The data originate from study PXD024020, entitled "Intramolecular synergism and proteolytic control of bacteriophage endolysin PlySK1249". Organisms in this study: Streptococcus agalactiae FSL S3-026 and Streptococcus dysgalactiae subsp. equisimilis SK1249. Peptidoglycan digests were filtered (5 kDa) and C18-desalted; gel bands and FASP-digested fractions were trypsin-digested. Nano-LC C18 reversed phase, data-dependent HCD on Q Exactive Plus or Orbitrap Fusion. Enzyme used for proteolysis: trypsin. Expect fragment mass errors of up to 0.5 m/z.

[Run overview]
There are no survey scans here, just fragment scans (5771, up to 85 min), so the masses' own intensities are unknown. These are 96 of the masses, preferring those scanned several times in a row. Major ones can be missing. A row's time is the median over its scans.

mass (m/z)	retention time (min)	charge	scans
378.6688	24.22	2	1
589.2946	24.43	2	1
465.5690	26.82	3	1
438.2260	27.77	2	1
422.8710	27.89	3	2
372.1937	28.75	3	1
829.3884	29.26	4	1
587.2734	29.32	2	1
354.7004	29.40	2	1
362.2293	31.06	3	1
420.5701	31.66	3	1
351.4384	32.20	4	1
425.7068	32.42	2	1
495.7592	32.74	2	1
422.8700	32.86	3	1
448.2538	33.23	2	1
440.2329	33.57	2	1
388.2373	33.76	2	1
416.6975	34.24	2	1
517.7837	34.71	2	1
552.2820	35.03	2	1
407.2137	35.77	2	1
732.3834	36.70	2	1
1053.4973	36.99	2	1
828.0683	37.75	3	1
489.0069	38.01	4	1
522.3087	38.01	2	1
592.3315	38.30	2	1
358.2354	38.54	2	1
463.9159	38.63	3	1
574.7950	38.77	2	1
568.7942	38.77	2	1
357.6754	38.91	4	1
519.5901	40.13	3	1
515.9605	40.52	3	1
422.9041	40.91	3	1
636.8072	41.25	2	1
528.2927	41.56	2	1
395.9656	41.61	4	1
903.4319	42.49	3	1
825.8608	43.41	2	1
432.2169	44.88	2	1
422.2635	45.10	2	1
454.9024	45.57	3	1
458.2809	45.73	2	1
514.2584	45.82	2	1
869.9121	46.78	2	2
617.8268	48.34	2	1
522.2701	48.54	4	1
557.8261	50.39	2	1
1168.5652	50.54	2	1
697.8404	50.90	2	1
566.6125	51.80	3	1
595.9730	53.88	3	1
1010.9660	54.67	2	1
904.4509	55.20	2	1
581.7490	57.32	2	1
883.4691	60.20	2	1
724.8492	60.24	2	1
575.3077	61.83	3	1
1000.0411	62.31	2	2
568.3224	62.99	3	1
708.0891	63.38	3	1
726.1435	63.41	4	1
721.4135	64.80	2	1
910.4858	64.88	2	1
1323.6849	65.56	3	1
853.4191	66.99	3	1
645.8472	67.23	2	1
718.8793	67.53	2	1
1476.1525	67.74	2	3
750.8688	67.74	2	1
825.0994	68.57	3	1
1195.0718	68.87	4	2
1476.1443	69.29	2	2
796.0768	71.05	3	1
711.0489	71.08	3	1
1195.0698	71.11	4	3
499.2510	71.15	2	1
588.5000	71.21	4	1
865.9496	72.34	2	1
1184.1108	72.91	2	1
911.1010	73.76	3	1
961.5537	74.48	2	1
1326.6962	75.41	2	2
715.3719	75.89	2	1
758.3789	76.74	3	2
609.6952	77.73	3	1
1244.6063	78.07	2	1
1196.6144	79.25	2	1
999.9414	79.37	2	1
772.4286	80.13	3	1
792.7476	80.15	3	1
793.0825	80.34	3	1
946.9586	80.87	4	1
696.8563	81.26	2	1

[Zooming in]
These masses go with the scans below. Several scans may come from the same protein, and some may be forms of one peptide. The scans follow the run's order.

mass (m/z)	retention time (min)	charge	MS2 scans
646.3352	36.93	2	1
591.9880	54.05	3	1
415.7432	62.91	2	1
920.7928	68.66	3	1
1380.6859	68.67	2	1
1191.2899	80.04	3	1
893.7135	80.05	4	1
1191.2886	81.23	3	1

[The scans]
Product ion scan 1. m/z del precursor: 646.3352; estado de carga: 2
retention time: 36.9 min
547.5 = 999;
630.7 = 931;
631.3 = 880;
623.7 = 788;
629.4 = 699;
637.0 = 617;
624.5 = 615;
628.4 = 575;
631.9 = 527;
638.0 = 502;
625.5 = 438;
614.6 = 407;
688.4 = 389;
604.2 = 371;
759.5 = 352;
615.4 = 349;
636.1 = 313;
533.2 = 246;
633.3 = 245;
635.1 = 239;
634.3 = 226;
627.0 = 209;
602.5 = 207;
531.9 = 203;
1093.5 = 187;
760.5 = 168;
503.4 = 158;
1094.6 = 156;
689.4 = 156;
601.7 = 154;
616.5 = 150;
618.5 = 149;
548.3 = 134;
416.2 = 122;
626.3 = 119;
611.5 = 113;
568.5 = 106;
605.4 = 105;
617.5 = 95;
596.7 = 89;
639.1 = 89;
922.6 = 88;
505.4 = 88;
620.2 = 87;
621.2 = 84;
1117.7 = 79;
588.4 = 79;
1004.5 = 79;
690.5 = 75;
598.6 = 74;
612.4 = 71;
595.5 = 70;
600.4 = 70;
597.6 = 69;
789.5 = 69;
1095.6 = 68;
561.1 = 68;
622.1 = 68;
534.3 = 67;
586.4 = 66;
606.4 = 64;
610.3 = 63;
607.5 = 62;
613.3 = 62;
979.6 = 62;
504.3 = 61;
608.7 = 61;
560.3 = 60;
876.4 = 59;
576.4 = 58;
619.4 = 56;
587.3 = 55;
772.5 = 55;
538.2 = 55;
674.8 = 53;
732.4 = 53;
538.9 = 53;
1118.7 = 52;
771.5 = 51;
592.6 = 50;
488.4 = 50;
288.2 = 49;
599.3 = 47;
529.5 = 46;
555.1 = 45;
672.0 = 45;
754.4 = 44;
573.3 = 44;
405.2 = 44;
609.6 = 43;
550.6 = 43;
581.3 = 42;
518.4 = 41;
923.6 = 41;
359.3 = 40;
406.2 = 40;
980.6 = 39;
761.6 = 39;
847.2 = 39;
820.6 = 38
Best candidate: VVGGGYAGQSGAIR (prob. 0.90)
Fragment annotation:
m/z 288.2: y2
m/z 359.3: y3
m/z 416.2: y4
m/z 503.4: y5
m/z 631.3: y6
m/z 688.4: y7
m/z 759.5: y8
m/z 1093.5: y12
m/z 547.5: y12++
m/z 533.2: b6
m/z 604.2: b7
m/z 789.5: b9
m/z 876.4: b10
m/z 1004.5: b12
m/z 1117.7: b13
m/z 633.3: a8
m/z 637.0: precursor-H2O++
m/z 504.3: y5 13C
m/z 534.3: b6 13C
m/z 605.4: b7 13C
m/z 689.4: y7 13C
m/z 760.5: y8 13C
m/z 1094.6: y12 13C
m/z 1118.7: b13 13C

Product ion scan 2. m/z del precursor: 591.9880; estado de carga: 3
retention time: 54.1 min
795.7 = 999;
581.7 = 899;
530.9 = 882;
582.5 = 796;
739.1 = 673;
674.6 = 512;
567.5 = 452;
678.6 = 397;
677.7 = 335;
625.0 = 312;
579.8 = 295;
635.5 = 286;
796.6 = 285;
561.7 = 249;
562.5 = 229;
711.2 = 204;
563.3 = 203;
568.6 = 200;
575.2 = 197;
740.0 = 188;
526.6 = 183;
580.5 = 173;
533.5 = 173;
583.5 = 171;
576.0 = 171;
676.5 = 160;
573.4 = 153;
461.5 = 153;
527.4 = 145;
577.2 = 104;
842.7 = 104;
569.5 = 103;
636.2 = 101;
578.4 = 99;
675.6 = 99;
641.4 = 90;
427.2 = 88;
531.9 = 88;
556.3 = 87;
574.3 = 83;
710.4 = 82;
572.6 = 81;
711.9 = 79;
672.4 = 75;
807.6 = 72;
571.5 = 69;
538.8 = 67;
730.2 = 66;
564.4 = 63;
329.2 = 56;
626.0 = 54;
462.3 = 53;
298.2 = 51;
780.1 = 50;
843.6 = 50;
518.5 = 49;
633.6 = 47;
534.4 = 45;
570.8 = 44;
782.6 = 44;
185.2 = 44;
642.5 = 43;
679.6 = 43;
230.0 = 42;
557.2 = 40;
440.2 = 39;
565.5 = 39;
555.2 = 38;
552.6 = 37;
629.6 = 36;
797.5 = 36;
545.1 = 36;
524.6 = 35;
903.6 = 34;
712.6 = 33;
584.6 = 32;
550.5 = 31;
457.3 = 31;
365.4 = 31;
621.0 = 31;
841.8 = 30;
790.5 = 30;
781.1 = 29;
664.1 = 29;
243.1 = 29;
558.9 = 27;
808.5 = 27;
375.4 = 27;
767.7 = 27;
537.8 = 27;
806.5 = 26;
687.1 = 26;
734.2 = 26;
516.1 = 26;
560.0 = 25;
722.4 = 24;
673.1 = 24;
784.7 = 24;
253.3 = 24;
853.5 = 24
Best candidate: ALLEVDPDFRDSLKR (prob. 0.95)
Fragment annotation:
m/z 461.5: y7++
m/z 567.5: y9++
m/z 625.0: y10++
m/z 674.6: y11++
m/z 739.1: y12++
m/z 795.7: y13++
m/z 530.9: y13+++
m/z 185.2: b2
m/z 298.2: b3
m/z 641.4: b6
m/z 853.5: b8
m/z 636.2: b11++
m/z 427.2: b4 or b8++
m/z 642.5: b6 13C

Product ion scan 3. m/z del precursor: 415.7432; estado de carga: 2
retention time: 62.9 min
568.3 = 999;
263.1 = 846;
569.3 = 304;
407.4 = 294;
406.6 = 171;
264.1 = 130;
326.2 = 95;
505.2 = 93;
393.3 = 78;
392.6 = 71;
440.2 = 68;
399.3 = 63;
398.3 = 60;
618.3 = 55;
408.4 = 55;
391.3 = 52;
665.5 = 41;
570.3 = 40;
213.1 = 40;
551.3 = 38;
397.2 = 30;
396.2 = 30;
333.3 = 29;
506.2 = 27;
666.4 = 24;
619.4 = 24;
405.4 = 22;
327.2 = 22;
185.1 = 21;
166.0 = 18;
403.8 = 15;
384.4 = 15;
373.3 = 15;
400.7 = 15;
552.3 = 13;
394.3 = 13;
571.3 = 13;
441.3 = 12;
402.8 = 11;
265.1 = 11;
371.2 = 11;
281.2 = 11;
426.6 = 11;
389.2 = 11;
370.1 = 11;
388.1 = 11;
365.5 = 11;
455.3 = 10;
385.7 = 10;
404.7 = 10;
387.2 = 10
Best candidate: LVINQPF (prob. 0.98)
Fragment annotation:
m/z 263.1: y2
m/z 391.3: y3
m/z 505.2: y4
m/z 618.3: y5
m/z 213.1: b2
m/z 326.2: b3
m/z 440.2: b4
m/z 568.3: b5
m/z 665.5: b6
m/z 551.3: b5-NH3
m/z 185.1: a2
m/z 406.6: precursor-H2O++
m/z 441.3: b4 13C
m/z 506.2: y4 13C
m/z 552.3: b5-NH3 13C
m/z 569.3: b5 13C
m/z 619.4: y5 13C

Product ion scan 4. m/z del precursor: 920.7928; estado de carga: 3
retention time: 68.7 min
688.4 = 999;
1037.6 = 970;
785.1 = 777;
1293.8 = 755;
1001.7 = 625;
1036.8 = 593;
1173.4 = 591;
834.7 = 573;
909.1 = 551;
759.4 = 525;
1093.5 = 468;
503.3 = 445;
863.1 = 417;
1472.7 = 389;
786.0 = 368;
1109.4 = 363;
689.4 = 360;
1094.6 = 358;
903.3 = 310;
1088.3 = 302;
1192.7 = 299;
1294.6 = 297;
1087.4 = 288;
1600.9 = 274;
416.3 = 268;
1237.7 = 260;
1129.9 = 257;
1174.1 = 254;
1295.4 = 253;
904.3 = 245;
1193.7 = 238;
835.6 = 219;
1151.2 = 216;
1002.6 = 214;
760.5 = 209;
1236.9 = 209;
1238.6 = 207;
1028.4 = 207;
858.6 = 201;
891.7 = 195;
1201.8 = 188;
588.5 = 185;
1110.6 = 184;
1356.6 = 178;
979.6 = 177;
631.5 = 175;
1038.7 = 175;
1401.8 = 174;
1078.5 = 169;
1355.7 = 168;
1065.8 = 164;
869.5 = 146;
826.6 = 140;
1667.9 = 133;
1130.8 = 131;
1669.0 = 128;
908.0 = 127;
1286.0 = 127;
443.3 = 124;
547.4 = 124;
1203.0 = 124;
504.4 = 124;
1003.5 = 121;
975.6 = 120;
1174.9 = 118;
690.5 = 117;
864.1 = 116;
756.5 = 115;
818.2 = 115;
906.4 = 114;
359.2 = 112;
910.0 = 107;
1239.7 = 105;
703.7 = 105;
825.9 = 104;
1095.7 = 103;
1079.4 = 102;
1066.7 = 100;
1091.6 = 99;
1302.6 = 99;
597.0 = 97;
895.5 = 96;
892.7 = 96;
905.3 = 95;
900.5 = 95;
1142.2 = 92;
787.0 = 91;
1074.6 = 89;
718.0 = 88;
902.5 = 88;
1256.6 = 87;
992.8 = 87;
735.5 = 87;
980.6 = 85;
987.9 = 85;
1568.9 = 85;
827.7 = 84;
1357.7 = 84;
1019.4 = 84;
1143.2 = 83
Compared with scan 1, this peptide measures about 1468.70 Da heavier. The peaks in common include that scan's y4, y5, y6, y7, y8, y12 and y12++.
Best candidate: AVTSTQGSYDVFVNVVGGGYAGQSGAIR (prob. 0.99)
Fragment annotation:
m/z 416.3: y4
m/z 503.3: y5
m/z 631.5: y6
m/z 688.4: y7
m/z 759.4: y8
m/z 979.6: y10
m/z 1093.5: y12
m/z 547.4: y12++
m/z 597.0: y13++
m/z 703.7: y15++
m/z 826.6: y17++
m/z 1087.4: y22++
m/z 1151.2: y23++
m/z 895.5: b9
m/z 1109.4: b11
m/z 1256.6: b12
m/z 1355.7: b13
m/z 735.5: b14++
m/z 785.1: b15++
m/z 1667.9: b16
m/z 834.7: b16++
m/z 863.1: b17++
m/z 891.7: b18++
m/z 1001.7: b20++
m/z 1065.8: b22++
m/z 1173.4: b24++
m/z 1293.8: b27++
m/z 359.2: y3 or b4
m/z 1036.8: b21++ or y11
m/z 1192.7: y13 or b25-H2O++
m/z 1201.8: y24++ or b25++
m/z 504.4: y5 13C
m/z 689.4: y7 13C
m/z 760.5: y8 13C
m/z 980.6: y10 13C
m/z 1094.6: y12 13C
m/z 1110.6: b11 13C
m/z 1356.6: b13 13C
m/z 1669.0: b16 13C

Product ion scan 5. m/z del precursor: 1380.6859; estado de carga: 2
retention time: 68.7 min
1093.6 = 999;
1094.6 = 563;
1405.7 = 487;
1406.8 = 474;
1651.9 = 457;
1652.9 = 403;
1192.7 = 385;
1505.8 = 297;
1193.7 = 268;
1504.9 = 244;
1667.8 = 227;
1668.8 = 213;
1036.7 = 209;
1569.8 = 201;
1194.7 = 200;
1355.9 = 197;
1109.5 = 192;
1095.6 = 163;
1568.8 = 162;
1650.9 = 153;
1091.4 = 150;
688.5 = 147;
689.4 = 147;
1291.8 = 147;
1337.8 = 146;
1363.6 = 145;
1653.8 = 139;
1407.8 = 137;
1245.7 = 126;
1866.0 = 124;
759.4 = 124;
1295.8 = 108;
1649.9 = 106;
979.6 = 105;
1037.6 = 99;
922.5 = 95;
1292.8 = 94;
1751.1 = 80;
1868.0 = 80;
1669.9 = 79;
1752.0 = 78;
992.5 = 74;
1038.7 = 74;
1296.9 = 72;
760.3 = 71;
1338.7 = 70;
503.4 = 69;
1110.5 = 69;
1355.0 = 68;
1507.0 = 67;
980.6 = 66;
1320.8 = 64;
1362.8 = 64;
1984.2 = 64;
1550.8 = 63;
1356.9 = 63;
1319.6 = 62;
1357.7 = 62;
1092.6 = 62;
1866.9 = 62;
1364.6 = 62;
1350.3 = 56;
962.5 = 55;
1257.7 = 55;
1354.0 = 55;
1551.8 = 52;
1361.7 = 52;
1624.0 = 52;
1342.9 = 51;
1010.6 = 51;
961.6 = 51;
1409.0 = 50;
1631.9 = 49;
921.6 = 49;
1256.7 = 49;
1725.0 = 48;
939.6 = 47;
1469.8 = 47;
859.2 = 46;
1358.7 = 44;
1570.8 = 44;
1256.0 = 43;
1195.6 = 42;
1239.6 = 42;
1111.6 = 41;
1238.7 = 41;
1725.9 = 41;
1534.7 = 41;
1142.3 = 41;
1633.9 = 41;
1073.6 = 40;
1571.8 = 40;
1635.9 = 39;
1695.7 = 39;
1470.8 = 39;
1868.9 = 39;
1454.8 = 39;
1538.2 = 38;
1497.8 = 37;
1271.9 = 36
Same neutral mass as scan 4, at another charge and at about the same time. Shared peaks include that scan's b12, b13, b16, y5, y7, y8, y10 and y12.
Best candidate: AVTSTQGSYDVFVNVVGGGYAGQSGAIR (prob. 0.99)
Fragment annotation:
m/z 503.4: y5
m/z 688.5: y7
m/z 759.4: y8
m/z 922.5: y9
m/z 979.6: y10
m/z 1036.7: y11
m/z 1093.6: y12
m/z 1192.7: y13
m/z 1291.8: y14
m/z 1405.7: y15
m/z 1504.9: y16
m/z 1651.9: y17
m/z 1751.1: y18
m/z 1866.0: y19
m/z 1295.8: y26++
m/z 1010.6: b10
m/z 1109.5: b11
m/z 1256.7: b12
m/z 1355.9: b13
m/z 1469.8: b14
m/z 1568.8: b15
m/z 1667.8: b16
m/z 1725.0: b17
m/z 961.6: y10-H2O
m/z 962.5: y10-NH3
m/z 1633.9: y17-H2O
m/z 992.5: b10-H2O
m/z 1091.4: b11-H2O
m/z 1238.7: b12-H2O
m/z 1239.6: b12-NH3
m/z 1337.8: b13-H2O
m/z 1550.8: b15-H2O
m/z 1649.9: b16-H2O
m/z 1650.9: b16-NH3
m/z 1984.2: b20-H2O
m/z 760.3: y8 13C
m/z 980.6: y10 13C
m/z 1037.6: y11 13C
m/z 1094.6: y12 13C
m/z 1110.5: b11 13C
m/z 1193.7: y13 13C
m/z 1292.8: y14 13C
m/z 1356.9: b13 13C
m/z 1406.8: y15 13C
m/z 1470.8: b14 13C
m/z 1652.9: y17 13C
m/z 1668.8: b16 13C
m/z 1725.9: b17 13C
m/z 1752.0: y18 13C
m/z 1866.9: y19 13C

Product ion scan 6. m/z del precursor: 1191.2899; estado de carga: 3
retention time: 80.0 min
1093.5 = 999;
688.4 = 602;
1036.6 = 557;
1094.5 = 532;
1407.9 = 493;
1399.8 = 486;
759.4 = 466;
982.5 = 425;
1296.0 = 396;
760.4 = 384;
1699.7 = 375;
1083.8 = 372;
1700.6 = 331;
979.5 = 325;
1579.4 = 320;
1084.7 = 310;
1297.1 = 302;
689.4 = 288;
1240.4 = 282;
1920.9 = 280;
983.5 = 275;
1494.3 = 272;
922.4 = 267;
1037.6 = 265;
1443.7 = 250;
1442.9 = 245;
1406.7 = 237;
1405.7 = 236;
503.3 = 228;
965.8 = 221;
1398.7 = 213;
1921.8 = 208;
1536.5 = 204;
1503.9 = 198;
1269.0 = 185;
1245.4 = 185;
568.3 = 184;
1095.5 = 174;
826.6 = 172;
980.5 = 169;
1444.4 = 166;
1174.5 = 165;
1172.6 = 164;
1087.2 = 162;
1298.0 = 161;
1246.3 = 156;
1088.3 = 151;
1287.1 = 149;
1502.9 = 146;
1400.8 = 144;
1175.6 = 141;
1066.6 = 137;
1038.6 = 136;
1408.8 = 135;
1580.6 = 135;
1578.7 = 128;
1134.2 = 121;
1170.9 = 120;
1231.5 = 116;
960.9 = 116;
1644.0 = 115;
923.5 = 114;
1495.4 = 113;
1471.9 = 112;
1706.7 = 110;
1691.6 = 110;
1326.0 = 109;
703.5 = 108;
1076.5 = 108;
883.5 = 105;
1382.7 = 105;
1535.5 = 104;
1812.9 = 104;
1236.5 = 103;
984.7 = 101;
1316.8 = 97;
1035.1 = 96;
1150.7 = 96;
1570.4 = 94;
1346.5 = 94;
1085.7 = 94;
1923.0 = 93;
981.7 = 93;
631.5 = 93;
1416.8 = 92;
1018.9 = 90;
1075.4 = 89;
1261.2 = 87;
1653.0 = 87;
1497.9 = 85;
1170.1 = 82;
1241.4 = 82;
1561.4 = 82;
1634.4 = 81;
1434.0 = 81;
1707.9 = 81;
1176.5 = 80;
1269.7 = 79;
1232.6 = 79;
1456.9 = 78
Compared with scan 5, this peptide measures about 811.49 Da heavier. The peaks in common include that scan's y7, y8, y9, y10, y11, y12, y15 and y26++. Moved by the same mass: scan 5's b11 to 1920.9 (b18 here).
Best candidate: LVINQPFAVTSTQGSYDVFVNVVGGGYAGQSGAIR (prob. 0.90)
Fragment annotation:
m/z 503.3: y5
m/z 631.5: y6
m/z 688.4: y7
m/z 759.4: y8
m/z 922.4: y9
m/z 979.5: y10
m/z 1036.6: y11
m/z 1093.5: y12
m/z 1405.7: y15
m/z 703.5: y15++
m/z 826.6: y17++
m/z 1087.2: y22++
m/z 1245.4: y25++
m/z 1296.0: y26++
m/z 1502.9: y30++
m/z 568.3: b5
m/z 883.5: b8
m/z 982.5: b9
m/z 1399.8: b13
m/z 1456.9: b14
m/z 1920.9: b18
m/z 1240.4: b23++
m/z 1269.0: b24++
m/z 1326.0: b26++
m/z 1442.9: b28++
m/z 1535.5: b30++
m/z 1699.7: b34++
m/z 1076.5: y12-NH3
m/z 1066.6: b10-NH3
m/z 1382.7: b13-NH3
m/z 1316.8: b26-H2O++
m/z 1083.8: b20++ or b10
m/z 689.4: y7 13C
m/z 923.5: y9 13C
m/z 980.5: y10 13C
m/z 983.5: b9 13C
m/z 1037.6: y11 13C
m/z 1094.5: y12 13C
m/z 1400.8: b13 13C
m/z 1406.7: y15 13C
m/z 1921.8: b18 13C

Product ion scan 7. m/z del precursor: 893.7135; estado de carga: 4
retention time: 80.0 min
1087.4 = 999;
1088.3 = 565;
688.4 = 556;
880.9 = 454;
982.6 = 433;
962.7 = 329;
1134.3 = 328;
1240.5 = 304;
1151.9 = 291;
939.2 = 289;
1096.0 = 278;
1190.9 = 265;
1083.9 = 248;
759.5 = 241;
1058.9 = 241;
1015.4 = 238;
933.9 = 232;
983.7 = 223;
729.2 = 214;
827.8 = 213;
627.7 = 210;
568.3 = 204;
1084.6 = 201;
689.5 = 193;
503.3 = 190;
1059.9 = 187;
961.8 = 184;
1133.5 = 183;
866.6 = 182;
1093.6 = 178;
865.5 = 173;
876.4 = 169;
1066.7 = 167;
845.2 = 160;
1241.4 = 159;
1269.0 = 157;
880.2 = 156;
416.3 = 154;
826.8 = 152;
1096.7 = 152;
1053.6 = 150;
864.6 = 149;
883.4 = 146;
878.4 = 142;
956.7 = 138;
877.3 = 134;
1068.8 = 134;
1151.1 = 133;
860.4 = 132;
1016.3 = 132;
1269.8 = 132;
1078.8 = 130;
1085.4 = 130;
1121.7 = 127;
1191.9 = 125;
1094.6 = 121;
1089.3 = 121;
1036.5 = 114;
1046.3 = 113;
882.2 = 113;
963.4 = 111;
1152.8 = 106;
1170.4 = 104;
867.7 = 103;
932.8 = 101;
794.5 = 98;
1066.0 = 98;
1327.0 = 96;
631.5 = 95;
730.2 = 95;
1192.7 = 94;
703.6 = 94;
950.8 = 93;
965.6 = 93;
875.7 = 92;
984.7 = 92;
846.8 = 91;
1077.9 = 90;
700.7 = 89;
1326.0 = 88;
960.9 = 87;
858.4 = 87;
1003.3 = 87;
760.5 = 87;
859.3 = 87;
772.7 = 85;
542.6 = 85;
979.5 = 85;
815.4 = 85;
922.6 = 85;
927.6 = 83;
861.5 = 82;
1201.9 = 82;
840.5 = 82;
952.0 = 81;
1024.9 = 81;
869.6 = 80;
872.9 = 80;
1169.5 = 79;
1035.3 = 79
The same neutral mass as scan 6, at another charge and at about the same time. The peaks in common include that scan's y6, y7, y8, y9, y10, y11, y12 and y22++.
Best candidate: LVINQPFAVTSTQGSYDVFVNVVGGGYAGQSGAIR (prob. 0.99)
Fragment annotation:
m/z 416.3: y4
m/z 503.3: y5
m/z 631.5: y6
m/z 688.4: y7
m/z 759.5: y8
m/z 922.6: y9
m/z 979.5: y10
m/z 1036.5: y11
m/z 1093.6: y12
m/z 1015.4: y20++
m/z 1058.9: y21++
m/z 1087.4: y22++
m/z 1151.1: y23++
m/z 1201.9: y24++
m/z 568.3: b5
m/z 982.6: b9
m/z 1190.9: b22++
m/z 1240.5: b23++
m/z 1269.0: b24++
m/z 1326.0: b26++
m/z 794.5: b7-H2O
m/z 865.5: b8-H2O
m/z 965.6: b9-NH3
m/z 689.5: y7 13C
m/z 760.5: y8 13C
m/z 983.7: b9 13C
m/z 1094.6: y12 13C

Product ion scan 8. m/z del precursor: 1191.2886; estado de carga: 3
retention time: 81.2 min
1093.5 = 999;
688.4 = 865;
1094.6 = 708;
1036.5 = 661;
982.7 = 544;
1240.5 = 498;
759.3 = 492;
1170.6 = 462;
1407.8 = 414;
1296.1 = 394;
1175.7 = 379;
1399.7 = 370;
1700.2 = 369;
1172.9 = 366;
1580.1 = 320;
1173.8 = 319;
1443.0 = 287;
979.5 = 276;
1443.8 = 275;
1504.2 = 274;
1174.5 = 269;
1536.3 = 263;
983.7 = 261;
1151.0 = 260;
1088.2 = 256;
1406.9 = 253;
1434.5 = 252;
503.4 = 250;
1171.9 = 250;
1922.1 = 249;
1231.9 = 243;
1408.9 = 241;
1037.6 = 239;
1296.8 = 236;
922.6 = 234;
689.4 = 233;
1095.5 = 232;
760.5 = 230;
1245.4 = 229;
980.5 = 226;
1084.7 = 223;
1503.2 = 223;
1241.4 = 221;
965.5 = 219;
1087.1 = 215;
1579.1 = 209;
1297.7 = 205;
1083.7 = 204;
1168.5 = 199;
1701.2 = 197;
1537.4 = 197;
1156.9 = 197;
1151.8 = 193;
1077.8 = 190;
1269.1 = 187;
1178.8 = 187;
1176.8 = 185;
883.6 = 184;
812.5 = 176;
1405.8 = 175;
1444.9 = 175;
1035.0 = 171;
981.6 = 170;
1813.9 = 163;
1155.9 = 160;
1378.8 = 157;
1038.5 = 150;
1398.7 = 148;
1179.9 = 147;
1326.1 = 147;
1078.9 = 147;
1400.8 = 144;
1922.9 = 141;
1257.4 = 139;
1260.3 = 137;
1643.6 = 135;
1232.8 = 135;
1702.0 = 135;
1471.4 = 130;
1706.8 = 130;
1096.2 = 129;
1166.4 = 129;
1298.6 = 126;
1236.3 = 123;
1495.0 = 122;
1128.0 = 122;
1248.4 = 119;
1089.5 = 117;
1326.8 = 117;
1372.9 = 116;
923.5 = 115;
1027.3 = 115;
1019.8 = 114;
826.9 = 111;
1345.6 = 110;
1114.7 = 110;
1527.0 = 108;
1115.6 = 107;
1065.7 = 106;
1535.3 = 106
Same precursor as scan 6. Shared peaks include scan 6's y9, y10, y11, y12, y15, y22++, y25++ and y26++.
Best candidate: LVINQPFAVTSTQGSYDVFVNVVGGGYAGQSGAIR (prob. 0.90)
Fragment annotation:
m/z 503.4: y5
m/z 688.4: y7
m/z 759.3: y8
m/z 922.6: y9
m/z 979.5: y10
m/z 1036.5: y11
m/z 1093.5: y12
m/z 1405.8: y15
m/z 1087.1: y22++
m/z 1151.0: y23++
m/z 1245.4: y25++
m/z 1296.1: y26++
m/z 812.5: b7
m/z 883.6: b8
m/z 982.7: b9
m/z 1170.6: b11
m/z 1399.7: b13
m/z 1706.8: b16
m/z 1240.5: b23++
m/z 1443.0: b28++
m/z 1471.4: b29++
m/z 1535.3: b30++
m/z 965.5: b9-NH3
m/z 689.4: y7 13C
m/z 760.5: y8 13C
m/z 923.5: y9 13C
m/z 983.7: b9 13C
m/z 1037.6: y11 13C
m/z 1094.6: y12 13C
m/z 1400.8: b13 13C

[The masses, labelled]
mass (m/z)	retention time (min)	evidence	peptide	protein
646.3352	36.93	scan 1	VVGGGYAGQSGAIR	rpsI
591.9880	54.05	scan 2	ALLEVDPDFRDSLKR	rpsI
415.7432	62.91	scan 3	LVINQPF	rpsI
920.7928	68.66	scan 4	AVTSTQGSYDVFVNVVGGGYAGQSGAIR	rpsI
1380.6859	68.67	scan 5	AVTSTQGSYDVFVNVVGGGYAGQSGAIR	rpsI
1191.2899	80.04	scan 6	LVINQPFAVTSTQGSYDVFVNVVGGGYAGQSGAIR	rpsI
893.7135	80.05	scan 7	LVINQPFAVTSTQGSYDVFVNVVGGGYAGQSGAIR	rpsI
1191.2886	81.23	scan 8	LVINQPFAVTSTQGSYDVFVNVVGGGYAGQSGAIR	rpsI

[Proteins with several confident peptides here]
- Scans 1, 2, 3, 4, 5, 6, 7 and 8: 5 peptides of Small ribosomal subunit protein uS9 (rpsI, Q8E7E4). These scans cover residues 46-80 and 86-100 of its 130 residues.